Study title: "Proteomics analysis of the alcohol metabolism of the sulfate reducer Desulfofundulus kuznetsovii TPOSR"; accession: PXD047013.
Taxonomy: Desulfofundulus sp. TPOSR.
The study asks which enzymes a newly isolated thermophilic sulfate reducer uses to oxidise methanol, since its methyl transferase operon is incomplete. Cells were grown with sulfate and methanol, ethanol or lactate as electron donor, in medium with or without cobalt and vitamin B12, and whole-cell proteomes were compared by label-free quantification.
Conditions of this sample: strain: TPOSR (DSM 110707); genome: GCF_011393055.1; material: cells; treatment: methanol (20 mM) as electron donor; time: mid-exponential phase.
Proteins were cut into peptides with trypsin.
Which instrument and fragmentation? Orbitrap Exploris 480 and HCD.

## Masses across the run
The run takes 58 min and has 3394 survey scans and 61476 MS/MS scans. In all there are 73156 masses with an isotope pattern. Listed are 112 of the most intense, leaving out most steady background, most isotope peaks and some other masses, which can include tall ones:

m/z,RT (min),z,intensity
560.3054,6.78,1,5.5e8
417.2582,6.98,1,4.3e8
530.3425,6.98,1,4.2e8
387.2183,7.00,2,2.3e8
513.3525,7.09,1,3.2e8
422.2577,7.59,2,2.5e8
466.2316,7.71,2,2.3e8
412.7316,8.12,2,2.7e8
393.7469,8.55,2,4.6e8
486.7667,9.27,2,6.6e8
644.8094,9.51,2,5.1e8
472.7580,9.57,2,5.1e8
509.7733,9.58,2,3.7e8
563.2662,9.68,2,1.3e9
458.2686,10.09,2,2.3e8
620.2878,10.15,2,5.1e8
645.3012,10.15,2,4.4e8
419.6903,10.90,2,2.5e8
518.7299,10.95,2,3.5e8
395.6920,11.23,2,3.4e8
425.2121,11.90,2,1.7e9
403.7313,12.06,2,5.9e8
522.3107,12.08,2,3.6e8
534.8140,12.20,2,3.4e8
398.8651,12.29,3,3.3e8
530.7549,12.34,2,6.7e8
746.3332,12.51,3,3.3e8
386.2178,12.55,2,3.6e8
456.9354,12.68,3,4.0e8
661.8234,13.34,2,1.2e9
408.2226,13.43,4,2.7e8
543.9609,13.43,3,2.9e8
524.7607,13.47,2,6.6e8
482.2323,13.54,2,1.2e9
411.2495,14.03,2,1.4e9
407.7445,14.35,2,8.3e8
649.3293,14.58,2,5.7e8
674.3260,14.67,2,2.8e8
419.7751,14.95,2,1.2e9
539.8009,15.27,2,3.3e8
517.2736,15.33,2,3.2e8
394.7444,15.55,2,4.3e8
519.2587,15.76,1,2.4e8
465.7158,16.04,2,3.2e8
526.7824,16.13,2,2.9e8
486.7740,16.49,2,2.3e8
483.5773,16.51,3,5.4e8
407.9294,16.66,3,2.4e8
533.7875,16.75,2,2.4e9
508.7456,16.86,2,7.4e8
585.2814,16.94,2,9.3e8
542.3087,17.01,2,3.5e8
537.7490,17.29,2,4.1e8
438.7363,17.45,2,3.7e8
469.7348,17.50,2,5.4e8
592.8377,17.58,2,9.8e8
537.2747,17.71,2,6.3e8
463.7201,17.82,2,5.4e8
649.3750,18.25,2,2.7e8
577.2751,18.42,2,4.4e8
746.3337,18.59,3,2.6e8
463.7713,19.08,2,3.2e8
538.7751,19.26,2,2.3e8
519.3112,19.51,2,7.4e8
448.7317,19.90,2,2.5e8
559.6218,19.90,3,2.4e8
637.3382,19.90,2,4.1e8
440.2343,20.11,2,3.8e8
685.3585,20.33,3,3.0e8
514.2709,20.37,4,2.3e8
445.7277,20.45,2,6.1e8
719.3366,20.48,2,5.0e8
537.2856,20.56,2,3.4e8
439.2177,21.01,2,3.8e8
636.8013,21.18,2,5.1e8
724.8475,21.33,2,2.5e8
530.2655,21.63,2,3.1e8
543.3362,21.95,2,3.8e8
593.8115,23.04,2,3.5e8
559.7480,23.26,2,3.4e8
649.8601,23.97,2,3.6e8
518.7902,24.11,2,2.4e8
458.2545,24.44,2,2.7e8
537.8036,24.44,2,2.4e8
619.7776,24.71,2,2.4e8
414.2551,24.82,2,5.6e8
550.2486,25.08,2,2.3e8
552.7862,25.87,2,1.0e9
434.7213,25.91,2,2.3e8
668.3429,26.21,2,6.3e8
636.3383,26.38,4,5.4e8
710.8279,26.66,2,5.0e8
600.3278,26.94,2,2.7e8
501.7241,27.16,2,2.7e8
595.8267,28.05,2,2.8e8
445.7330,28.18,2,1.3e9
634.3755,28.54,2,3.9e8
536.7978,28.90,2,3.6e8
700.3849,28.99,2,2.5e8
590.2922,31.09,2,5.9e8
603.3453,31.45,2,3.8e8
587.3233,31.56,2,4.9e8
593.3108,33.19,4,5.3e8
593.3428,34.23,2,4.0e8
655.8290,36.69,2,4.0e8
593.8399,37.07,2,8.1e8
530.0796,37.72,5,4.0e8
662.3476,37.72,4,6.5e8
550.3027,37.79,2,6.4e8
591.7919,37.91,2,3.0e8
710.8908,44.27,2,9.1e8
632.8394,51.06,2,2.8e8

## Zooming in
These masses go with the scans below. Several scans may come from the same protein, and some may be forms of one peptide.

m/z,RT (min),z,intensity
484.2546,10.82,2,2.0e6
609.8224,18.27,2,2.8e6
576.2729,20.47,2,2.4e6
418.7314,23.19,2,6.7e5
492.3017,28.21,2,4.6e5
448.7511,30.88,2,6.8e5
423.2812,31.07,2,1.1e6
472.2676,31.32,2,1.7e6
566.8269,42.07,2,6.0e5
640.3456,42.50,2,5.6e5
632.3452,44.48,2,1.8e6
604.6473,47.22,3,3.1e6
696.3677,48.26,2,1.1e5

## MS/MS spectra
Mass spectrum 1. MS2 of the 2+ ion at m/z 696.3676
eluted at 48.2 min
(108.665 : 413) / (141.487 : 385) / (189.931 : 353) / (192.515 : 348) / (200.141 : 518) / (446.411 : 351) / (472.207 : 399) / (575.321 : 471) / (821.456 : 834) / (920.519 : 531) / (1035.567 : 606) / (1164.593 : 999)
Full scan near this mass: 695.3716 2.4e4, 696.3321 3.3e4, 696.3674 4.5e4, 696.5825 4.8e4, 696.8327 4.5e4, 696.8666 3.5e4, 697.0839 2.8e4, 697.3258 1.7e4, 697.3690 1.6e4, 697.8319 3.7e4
Peaks accounted for: 1164.593 is y10+ | 821.456 is y7+ | 1035.567 is y9+ | 920.519 is y8+ | 200.141 is a2+ | 575.321 is y5+ | 472.207 is b4+
Best hit: NLEDVFVELTGR
Assignment confidence: high, 90%
Source protein: ATP-binding cassette domain-containing protein (GFC01_06485, A0A6N7IQW6, Desulfofundulus thermobenzoicus)

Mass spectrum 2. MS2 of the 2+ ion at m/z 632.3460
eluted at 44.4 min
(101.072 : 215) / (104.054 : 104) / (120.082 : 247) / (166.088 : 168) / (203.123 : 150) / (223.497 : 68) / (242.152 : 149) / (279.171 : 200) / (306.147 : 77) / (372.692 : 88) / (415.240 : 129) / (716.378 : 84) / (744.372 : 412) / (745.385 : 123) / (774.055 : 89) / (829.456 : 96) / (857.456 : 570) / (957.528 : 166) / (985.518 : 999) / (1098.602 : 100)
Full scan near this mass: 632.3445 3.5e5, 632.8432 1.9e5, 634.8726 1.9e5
Peaks accounted for: 985.518 is b8+ | 857.456 is b7+ | 744.372 is b6+ | 120.082 is imm. F | 101.072 is imm. Q | 279.171 is y2+ | 166.088 is y1+ | 957.528 is a8+ | 203.123 is a2+ | 242.152 is LQ internal | 104.054 is imm. M | 1098.602 is b9+ | 372.692 is b6++ | 716.378 is a6+
Best hit: MVERDILQLF
Assignment confidence: moderate, 80%
Source protein: Uncharacterized protein (SAMN02745219_00279, A0A1M6B2R5, Desulfofundulus thermosubterraneus), if the peptide is right

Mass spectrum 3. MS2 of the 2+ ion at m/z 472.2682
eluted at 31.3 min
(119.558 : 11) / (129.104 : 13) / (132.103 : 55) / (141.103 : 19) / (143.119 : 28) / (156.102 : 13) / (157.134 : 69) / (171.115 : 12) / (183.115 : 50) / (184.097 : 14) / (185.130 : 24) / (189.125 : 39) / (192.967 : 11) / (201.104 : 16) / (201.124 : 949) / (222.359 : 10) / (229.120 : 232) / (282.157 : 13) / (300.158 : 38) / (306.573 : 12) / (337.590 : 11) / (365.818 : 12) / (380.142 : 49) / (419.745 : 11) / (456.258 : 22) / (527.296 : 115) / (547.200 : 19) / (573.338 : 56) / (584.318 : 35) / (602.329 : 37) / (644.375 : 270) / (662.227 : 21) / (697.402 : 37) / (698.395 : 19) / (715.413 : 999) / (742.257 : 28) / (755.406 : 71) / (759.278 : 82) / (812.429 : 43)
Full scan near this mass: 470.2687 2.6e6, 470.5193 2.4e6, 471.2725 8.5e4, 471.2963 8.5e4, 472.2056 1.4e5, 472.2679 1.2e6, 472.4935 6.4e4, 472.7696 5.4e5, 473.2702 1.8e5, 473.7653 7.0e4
Peaks accounted for: 715.413 is y7+ | 201.124 is a2+ | 644.375 is y6+ | 229.120 is b2+ | 527.296 is b5+ | 755.406 is b7+ | 157.134 is LA-CO internal | 573.338 is y5+ | 132.103 is y1+ | 812.429 is b8+ | 189.125 is y2+ | 300.158 is b3+ | 697.402 is y7-H2O+ | 185.130 is LA internal | 456.258 is ARLD internal | 171.115 is y2-H2O+
Best hit: DLAARLDGL
Assignment confidence: very high, 99%
Source protein: Large ribosomal subunit protein bL9 (rplI, A0A1M6D412, Desulfofundulus thermosubterraneus)

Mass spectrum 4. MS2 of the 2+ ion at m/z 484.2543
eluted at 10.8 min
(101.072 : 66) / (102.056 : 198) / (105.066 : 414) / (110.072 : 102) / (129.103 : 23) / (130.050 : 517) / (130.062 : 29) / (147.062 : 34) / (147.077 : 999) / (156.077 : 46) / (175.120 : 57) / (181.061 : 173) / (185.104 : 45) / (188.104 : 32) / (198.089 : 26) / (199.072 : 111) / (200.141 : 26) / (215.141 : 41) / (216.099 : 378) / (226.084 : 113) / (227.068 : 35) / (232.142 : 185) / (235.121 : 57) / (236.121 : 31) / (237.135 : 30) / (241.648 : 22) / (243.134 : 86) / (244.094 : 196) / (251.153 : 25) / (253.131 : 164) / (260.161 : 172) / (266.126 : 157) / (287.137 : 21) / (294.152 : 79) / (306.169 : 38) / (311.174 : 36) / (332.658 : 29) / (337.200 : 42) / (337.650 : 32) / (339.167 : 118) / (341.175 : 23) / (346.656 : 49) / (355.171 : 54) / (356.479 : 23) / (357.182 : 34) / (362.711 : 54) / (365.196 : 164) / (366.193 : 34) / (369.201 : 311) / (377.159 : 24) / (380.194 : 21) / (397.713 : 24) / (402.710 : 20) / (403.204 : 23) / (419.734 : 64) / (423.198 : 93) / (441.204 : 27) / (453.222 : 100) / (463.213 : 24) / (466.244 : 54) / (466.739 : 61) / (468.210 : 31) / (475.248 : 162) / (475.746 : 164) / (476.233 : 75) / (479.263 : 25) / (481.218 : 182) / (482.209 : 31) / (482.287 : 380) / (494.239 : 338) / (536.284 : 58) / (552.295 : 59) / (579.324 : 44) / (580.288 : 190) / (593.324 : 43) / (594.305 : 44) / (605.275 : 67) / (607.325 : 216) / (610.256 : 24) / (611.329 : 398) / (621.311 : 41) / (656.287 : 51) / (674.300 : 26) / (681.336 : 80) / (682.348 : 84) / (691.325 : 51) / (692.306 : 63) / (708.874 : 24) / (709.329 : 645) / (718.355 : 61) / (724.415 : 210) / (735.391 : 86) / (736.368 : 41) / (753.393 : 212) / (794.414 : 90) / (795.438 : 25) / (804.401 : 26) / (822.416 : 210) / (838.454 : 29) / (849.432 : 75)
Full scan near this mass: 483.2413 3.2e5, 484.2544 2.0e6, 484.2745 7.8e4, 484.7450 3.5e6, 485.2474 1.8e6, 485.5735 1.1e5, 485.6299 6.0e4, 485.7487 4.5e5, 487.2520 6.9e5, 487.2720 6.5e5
Peaks accounted for: 611.329 is y5+ | 482.287 is y4+ | 216.099 is a2+ | 369.201 is y3+ | 724.415 is y6+ | 102.056 is a1+ | 244.094 is b2+ | 232.142 is y2+ | 475.746 is p-NH3++ | 475.248 is p-H2O++ | 339.167 is b3-H2O+ | 226.084 is b2-H2O+ | 110.072 is imm. H | 419.734 is y7++ | 718.355 is b6-H2O+ | 175.120 is y1+ | 362.711 is y6++ | 594.305 is y5-NH3+ | 593.324 is y5-H2O+ | 736.368 is b6+ | 306.169 is y5++ | 227.068 is b2-NH3+ | 357.182 is b3+ | 468.210 is b4-H2O+ | 838.454 is y7+ | 241.648 is y4++ | 380.194 is ELH internal
Best hit: ENLELHGR
Assignment confidence: very high, 99%
Source protein: ATP-binding cassette domain-containing protein (GFC01_06485, A0A6N7IQW6, Desulfofundulus thermobenzoicus)

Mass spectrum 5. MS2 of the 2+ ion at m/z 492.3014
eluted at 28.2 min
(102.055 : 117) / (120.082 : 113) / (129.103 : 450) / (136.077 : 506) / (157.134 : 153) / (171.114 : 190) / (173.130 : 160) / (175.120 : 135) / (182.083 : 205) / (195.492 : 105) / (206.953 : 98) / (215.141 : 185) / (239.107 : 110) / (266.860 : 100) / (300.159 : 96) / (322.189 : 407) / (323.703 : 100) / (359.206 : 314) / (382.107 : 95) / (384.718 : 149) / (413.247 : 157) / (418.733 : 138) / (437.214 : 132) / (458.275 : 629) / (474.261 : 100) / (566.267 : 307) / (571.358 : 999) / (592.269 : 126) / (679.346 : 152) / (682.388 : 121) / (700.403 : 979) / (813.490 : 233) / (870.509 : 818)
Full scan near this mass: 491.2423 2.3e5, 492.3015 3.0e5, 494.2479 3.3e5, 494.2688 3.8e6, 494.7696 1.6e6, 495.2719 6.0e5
Peaks accounted for: 571.358 is y5+ | 700.403 is y6+ | 870.509 is y8+ | 458.275 is y4+ | 359.206 is y3+ | 813.490 is y7+ | 171.114 is b2+ | 413.247 is b4+ | 175.120 is y1+ | 682.388 is y6-H2O+ | 102.055 is imm. E | 300.159 is GLE internal
Best hit: LGLELVSPR
Assignment confidence: very high, 99%
Source protein: tRNA 2-selenouridine synthase (SAMN02745219_00338, A0A1M6B7S0, Desulfofundulus thermosubterraneus)

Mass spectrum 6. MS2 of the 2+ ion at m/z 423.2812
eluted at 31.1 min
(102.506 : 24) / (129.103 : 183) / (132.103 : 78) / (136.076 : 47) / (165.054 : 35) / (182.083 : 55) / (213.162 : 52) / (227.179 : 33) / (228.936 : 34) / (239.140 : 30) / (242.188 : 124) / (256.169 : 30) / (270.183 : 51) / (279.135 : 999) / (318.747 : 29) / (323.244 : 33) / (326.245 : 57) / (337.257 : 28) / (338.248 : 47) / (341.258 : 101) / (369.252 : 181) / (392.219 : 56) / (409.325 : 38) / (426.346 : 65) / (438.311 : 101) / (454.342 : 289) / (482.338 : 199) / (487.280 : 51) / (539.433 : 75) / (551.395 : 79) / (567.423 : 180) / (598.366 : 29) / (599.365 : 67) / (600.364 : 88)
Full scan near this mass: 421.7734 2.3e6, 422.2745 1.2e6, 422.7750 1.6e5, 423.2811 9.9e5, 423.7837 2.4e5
Peaks accounted for: 279.135 is y2+ | 454.342 is b4+ | 567.423 is b5+ | 242.188 is b2+ | 341.258 is b3+ | 539.433 is a5+ | 426.346 is a4+ | 326.245 is VIL internal | 392.219 is y3+ | 182.083 is y1+ | 213.162 is VI internal | 136.076 is imm. Y | 227.179 is IL internal | 323.244 is b3-H2O+
Best hit: LKVILPY
Assignment confidence: high, 95%
Source protein: Uncharacterized protein (SAMN02745219_00279, A0A1M6B2R5, Desulfofundulus thermosubterraneus)

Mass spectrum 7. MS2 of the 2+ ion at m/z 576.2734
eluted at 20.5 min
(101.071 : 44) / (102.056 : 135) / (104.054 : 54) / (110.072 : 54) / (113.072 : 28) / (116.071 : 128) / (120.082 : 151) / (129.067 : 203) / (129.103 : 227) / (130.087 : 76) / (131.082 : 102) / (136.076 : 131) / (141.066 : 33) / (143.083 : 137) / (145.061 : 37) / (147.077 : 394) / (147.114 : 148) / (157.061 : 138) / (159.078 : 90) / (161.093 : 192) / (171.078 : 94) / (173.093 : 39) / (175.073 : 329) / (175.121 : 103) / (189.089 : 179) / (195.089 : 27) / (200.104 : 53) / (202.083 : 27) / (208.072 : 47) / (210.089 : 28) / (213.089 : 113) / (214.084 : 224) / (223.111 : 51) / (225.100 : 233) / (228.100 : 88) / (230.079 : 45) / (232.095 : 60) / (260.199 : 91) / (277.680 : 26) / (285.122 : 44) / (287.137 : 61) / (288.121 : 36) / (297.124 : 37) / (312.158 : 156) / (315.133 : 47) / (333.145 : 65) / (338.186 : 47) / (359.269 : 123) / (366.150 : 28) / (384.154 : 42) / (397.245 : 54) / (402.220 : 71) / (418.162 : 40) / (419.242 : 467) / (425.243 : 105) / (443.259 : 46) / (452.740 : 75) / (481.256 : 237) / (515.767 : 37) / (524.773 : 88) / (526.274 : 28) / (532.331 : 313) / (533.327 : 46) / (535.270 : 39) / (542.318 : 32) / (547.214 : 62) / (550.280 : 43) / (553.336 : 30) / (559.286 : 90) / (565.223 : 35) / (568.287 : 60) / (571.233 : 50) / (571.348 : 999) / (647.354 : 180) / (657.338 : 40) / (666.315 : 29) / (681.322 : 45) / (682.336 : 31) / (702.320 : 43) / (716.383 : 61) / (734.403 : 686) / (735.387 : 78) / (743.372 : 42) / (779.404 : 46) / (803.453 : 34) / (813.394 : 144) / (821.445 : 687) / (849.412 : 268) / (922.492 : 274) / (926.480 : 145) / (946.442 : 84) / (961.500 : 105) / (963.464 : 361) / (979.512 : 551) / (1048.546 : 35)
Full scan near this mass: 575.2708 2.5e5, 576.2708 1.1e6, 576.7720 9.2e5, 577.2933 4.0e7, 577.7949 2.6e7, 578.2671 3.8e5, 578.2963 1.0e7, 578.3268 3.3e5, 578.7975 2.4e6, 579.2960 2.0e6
Peaks accounted for: 419.242 is y3+ | 963.464 is y8+ | 532.331 is y4+ | 849.412 is y7+ | 161.093 is a2+ | 647.354 is y5+ | 189.089 is b2+ | 120.082 is imm. F | 175.121 is y1+ | 171.078 is b2-H2O+ | 946.442 is y8-NH3+ | 402.220 is y3-NH3+ | 716.383 is y6-H2O+ | 285.122 is b3-H2O+ | 418.162 is b4+
Best hit: STNDSDIPFR
Assignment confidence: very high, 99%
Source protein: DUF4351 domain-containing protein (SAMN02745219_02153, A0A1M6HZT2, Desulfofundulus thermosubterraneus)

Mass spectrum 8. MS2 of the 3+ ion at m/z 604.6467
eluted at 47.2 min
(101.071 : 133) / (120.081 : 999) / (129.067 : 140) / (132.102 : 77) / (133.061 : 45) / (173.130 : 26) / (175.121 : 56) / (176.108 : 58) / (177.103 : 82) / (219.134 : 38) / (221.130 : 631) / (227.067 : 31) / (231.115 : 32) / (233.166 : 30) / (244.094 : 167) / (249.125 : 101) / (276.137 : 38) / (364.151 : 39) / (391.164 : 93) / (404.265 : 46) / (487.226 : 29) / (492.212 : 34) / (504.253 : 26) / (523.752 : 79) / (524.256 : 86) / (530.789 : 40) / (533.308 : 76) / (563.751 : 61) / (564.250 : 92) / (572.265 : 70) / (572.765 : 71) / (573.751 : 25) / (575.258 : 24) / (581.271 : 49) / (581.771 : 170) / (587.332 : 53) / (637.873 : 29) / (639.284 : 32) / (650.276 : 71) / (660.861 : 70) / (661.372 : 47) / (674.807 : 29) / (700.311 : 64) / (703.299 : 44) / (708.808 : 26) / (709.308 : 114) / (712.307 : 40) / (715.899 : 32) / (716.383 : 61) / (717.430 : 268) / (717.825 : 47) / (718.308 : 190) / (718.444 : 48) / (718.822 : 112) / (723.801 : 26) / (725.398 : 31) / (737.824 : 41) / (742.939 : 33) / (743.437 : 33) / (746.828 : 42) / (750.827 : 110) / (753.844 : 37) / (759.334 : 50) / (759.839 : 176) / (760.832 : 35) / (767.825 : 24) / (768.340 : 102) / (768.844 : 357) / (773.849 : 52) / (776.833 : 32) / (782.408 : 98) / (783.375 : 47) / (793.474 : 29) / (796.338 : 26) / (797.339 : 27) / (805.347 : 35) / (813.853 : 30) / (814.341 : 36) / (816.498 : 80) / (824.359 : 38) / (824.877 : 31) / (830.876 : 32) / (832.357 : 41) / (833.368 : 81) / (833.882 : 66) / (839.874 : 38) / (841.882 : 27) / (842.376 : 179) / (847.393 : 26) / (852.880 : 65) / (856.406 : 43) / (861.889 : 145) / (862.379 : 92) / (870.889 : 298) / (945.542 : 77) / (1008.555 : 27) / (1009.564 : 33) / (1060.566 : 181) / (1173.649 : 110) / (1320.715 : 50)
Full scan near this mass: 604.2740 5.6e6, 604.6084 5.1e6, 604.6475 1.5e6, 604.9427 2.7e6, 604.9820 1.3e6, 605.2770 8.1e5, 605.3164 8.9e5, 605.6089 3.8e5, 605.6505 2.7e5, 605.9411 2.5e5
Peaks accounted for: 120.081 is imm. F | 221.130 is a2+ | 717.430 is y6+ | 1060.566 is y9+ | 101.071 is imm. Q | 1173.649 is y10+ | 249.125 is b2+ | 782.408 is y13++ | 391.164 is FDQ internal | 816.498 is y7+ | 945.542 is y8+ | 533.308 is y4+ | 660.861 is y11++ | 716.383 is y12-NH3++ | 175.121 is y1+ | 587.332 is y10++ | 1320.715 is y11+ | 404.265 is y3+ | 530.789 is y9++ | 364.151 is b3+ | 492.212 is b4+ | 231.115 is b2-H2O+ | 639.284 is b5+
Best hit: TFDQFIDEVLAETKR
Assignment confidence: very high, 99%
Source protein: Uncharacterized protein (SAMN02745219_00279, A0A1M6B2R5, Desulfofundulus thermosubterraneus)

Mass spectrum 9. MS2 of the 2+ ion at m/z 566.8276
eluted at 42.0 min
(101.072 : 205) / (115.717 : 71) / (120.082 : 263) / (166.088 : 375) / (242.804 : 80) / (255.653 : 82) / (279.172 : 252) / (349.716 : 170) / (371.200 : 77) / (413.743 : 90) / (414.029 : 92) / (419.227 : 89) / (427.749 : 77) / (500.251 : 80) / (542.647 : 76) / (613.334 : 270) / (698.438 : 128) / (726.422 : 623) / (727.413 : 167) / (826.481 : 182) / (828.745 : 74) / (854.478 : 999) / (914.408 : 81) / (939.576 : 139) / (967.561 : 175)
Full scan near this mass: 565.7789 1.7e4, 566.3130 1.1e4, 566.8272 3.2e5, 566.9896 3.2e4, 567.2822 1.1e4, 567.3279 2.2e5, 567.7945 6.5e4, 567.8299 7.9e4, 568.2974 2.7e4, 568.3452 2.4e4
Peaks accounted for: 854.478 is b7+ | 726.422 is b6+ | 166.088 is y1+ | 613.334 is b5+ | 120.082 is imm. F | 279.172 is y2+ | 101.072 is imm. Q | 826.481 is a7+ | 967.561 is b8+ | 419.227 is b7-NH3++ | 500.251 is b4+
Best hit: VERDILQLF
Assignment confidence: very high, 99%
Source protein: Uncharacterized protein (SAMN02745219_00279, A0A1M6B2R5, Desulfofundulus thermosubterraneus)

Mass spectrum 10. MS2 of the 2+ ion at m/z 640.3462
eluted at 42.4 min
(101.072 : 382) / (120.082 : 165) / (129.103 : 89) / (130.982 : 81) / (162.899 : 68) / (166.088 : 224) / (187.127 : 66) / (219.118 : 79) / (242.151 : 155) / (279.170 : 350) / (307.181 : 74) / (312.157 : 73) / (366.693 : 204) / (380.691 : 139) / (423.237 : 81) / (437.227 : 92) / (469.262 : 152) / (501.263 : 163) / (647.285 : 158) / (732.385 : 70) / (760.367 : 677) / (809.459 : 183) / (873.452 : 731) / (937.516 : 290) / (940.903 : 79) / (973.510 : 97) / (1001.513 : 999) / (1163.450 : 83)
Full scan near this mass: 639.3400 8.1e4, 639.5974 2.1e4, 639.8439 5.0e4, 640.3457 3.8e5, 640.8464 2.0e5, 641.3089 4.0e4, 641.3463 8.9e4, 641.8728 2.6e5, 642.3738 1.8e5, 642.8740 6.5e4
Relative to scan 9, this peptide measures about 147.04 Da heavier. The peaks in common include scan 9's y1+ and y2+. Shifted by that mass: that scan's b4+ to 647.285 (b5+ here), b5+ to 760.367 (b6+ here), b6+ to 873.452 (b7+ here), b7+ to 1001.513 (b8+ here).
Peaks accounted for: 1001.513 is b8+ | 873.452 is b7+ | 760.367 is b6+ | 101.072 is imm. Q | 279.170 is y2+ | 937.516 is b8-CH4SO+ | 166.088 is y1+ | 809.459 is b7-CH4SO+ | 120.082 is imm. F | 501.263 is b8++ | 647.285 is b5+ | 242.151 is LQ internal | 380.691 is b6++ | 437.227 is b7++ | 219.118 is a2+ | 312.157 is b3-CH4SO+
Best hit: M(ox)VERDILQLF
Assignment confidence: very high, 98%
Source protein: Uncharacterized protein (SAMN02745219_00279, A0A1M6B2R5, Desulfofundulus thermosubterraneus)

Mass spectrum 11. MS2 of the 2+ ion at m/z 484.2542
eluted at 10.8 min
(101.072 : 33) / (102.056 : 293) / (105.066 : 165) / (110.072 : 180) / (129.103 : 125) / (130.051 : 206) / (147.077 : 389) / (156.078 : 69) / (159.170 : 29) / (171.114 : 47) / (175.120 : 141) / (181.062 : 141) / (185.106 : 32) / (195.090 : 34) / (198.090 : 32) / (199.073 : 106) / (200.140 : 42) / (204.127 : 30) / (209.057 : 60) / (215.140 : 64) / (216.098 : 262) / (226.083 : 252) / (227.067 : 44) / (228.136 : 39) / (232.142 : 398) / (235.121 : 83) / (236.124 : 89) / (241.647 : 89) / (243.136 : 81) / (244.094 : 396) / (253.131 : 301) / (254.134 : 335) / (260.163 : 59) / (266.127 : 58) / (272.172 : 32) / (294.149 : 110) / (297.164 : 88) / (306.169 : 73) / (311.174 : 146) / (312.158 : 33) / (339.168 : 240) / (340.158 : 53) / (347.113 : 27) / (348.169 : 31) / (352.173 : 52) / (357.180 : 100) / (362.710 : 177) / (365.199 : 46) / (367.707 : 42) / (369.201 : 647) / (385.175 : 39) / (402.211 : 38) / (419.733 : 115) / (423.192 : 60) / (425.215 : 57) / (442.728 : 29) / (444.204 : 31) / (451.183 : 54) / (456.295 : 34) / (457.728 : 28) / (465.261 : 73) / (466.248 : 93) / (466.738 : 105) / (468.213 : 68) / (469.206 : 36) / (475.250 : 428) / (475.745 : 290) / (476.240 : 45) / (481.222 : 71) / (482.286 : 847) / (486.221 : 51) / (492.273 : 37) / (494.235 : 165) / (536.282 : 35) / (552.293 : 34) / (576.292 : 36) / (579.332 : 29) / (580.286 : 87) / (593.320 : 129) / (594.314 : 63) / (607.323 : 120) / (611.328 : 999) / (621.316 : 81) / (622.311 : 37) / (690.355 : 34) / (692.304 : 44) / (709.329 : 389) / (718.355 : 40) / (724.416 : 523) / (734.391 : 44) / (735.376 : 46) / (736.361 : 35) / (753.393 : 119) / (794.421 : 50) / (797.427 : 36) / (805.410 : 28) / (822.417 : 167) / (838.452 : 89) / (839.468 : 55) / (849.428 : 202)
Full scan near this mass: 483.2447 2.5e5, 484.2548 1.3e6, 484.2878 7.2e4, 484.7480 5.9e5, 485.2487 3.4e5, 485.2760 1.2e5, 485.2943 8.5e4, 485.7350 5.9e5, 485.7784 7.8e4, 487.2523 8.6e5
Same precursor as scan 4 and at about the same time. The peaks in common include scan 4's y4+, y4++, y5+, y5++, y6+, y6++, y7+ and y7++.
Peaks accounted for: 611.328 is y5+ | 482.286 is y4+ | 369.201 is y3+ | 724.416 is y6+ | 475.250 is p-H2O++ | 232.142 is y2+ | 244.094 is b2+ | 102.056 is a1+ | 475.745 is p-NH3++ | 216.098 is a2+ | 226.083 is b2-H2O+ | 339.168 is b3-H2O+ | 110.072 is imm. H | 362.710 is y6++ | 175.120 is y1+ | 593.320 is y5-H2O+ | 419.733 is y7++ | 357.180 is b3+ | 241.647 is y4++ | 838.452 is y7+ | 297.164 is y5-H2O++ | 243.136 is LE internal | 465.261 is y4-NH3+ | 306.169 is y5++ | 468.213 is b4-H2O+ | 215.140 is LE-CO internal | 352.173 is y3-NH3+ | 486.221 is b4+ | 227.067 is b2-NH3+ | 200.140 is NL-CO internal | 718.355 is b6-H2O+ | 228.136 is NL internal | 736.361 is b6+ | 195.090 is HG internal
Best hit: ENLELHGR
Assignment confidence: very high, 99%
Source protein: ATP-binding cassette domain-containing protein (GFC01_06485, A0A6N7IQW6, Desulfofundulus thermobenzoicus)

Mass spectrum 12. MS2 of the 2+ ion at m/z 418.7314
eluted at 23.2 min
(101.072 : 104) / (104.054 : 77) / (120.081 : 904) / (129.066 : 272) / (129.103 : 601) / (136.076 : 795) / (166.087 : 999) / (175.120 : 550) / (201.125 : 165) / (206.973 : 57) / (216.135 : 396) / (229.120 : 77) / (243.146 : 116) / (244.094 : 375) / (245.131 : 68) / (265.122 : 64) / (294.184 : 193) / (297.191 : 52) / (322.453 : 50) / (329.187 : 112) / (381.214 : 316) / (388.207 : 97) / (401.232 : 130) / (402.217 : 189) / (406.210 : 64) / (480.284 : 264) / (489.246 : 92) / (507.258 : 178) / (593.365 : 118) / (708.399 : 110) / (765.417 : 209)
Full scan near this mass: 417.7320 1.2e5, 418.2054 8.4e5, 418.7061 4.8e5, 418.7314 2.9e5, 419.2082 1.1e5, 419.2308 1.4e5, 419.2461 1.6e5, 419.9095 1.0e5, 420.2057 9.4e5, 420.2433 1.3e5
Peaks accounted for: 166.087 is y1+ | 120.081 is imm. F | 216.135 is SK internal | 244.094 is b3+ | 381.214 is y3+ | 129.066 is b2+ | 480.284 is y4+ | 765.417 is y7+ | 294.184 is y2+ | 201.125 is DL-CO internal | 593.365 is y5+ | 708.399 is y6+ | 101.072 is a2+ | 229.120 is DL internal | 297.191 is y5++
Best hit: AGDLVSKF
Assignment confidence: very high, 99%
Source protein: ATP-binding cassette domain-containing protein (GFC01_06485, A0A6N7IQW6, Desulfofundulus thermobenzoicus)

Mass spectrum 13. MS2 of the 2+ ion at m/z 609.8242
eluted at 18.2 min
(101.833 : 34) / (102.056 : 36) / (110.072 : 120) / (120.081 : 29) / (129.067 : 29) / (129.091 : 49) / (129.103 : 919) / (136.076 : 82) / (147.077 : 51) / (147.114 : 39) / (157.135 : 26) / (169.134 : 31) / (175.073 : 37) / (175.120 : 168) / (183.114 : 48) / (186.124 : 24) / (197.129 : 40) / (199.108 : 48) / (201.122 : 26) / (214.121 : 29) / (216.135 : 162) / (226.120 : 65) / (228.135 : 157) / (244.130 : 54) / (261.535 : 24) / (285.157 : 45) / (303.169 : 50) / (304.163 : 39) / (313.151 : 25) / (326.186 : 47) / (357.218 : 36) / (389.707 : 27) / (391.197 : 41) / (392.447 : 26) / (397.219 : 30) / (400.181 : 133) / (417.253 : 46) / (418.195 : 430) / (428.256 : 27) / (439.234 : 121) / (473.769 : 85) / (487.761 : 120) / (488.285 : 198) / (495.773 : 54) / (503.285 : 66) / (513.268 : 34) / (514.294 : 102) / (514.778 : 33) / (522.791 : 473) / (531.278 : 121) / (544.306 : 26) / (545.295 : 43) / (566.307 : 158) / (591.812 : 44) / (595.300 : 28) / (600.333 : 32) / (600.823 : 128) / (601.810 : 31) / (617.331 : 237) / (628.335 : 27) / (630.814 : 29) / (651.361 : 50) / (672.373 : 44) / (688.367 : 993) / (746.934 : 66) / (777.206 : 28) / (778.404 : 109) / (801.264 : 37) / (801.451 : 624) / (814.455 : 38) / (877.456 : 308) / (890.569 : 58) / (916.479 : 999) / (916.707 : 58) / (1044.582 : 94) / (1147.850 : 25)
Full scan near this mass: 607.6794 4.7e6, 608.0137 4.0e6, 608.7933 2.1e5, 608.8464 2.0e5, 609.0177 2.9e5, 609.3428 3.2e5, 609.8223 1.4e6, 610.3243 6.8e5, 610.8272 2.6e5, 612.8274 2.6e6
Peaks accounted for: 916.479 is y8+ | 688.367 is y6+ | 801.451 is y7+ | 522.791 is y9++ | 418.195 is b4+ | 617.331 is y5+ | 488.285 is y4+ | 175.120 is y1+ | 216.135 is SK internal | 566.307 is y10++ | 400.181 is b4-H2O+ | 600.823 is p-H2O++ | 531.278 is b5+ | 1044.582 is y9+ | 503.285 is a5+ | 244.130 is KD internal | 147.077 is a2+ | 303.169 is b3+ | 417.253 is y3+ | 285.157 is b3-H2O+ | 304.163 is y2+ | 175.073 is b2+ | 357.218 is KDI internal | 102.056 is imm. E | 513.268 is b5-H2O+ | 428.256 is KDIA internal
Best hit: SSKDIAEALER
Assignment confidence: very high, 99%
Source protein: Large ribosomal subunit protein bL9 (rplI, A0A1M6D412, Desulfofundulus thermosubterraneus)

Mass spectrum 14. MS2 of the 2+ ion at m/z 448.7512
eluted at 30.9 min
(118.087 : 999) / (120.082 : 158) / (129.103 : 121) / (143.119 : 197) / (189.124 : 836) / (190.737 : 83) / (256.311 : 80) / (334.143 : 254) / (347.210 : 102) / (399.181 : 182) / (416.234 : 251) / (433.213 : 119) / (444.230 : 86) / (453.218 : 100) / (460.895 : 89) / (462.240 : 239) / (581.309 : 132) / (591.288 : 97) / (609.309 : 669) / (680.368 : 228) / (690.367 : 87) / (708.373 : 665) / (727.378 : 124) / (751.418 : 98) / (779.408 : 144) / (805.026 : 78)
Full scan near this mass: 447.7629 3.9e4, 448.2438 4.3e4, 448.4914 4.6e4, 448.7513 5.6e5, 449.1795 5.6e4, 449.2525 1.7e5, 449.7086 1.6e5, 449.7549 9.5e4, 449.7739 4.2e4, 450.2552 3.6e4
Peaks accounted for: 118.087 is y1+ | 189.124 is y2+ | 609.309 is b5+ | 708.373 is b6+ | 334.143 is FAD internal | 462.240 is b4+ | 120.082 is imm. F | 779.408 is b7+ | 581.309 is a5+ | 433.213 is ADFV internal | 347.210 is b3+ | 751.418 is a7+ | 591.288 is b5-H2O+ | 690.367 is b6-H2O+ | 444.230 is b4-H2O+
Best hit: KFADFVAV
Assignment confidence: very high, 99%
Source protein: Uncharacterized protein (SAMN02745219_00279, A0A1M6B2R5, Desulfofundulus thermosubterraneus)

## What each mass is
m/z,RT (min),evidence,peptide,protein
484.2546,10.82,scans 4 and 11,ENLELHGR,ATP-binding cassette domain-containing protein (A0A6N7IQW6)
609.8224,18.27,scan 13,SSKDIAEALER,rplI
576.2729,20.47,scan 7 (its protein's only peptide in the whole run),STNDSDIPFR,DUF4351 domain-containing protein (A0A1M6HZT2) (rests on one peptide)
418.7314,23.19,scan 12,AGDLVSKF,ATP-binding cassette domain-containing protein (A0A6N7IQW6)
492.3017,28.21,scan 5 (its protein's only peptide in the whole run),LGLELVSPR,tRNA 2-selenouridine synthase (A0A1M6B7S0) (rests on one peptide)
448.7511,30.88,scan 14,KFADFVAV,Uncharacterized protein (A0A1M6B2R5)
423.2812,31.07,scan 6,LKVILPY,Uncharacterized protein (A0A1M6B2R5)
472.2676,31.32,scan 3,DLAARLDGL,rplI
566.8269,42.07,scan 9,VERDILQLF,Uncharacterized protein (A0A1M6B2R5)
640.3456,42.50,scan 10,M(ox)VERDILQLF,Uncharacterized protein (A0A1M6B2R5)
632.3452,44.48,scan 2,MVERDILQLF (uncertain),"Uncharacterized protein (A0A1M6B2R5), if the peptide is right"
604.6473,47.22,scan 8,TFDQFIDEVLAETKR,Uncharacterized protein (A0A1M6B2R5)
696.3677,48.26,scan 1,NLEDVFVELTGR,ATP-binding cassette domain-containing protein (A0A6N7IQW6)

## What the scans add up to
- Scans 1, 4, 11 and 12: 3 peptides of ATP-binding cassette domain-containing protein (GFC01_06485, A0A6N7IQW6, Desulfofundulus thermobenzoicus). These scans cover residues 93-100, 126-133 and 264-275 of its 279 residues.
- Scans 3 and 13: 2 peptides of Large ribosomal subunit protein bL9 (rplI, A0A1M6D412, Desulfofundulus thermosubterraneus). These scans cover residues 67-75 and 94-104 of its 149 residues.
- Scans 6, 8, 9, 10 and 14: 5 peptides of Uncharacterized protein (SAMN02745219_00279, A0A1M6B2R5, Desulfofundulus thermosubterraneus). These scans cover residues 1-10, 69-83, 185-191 and 205-212 of its 223 residues. Scan 2 may belong here too.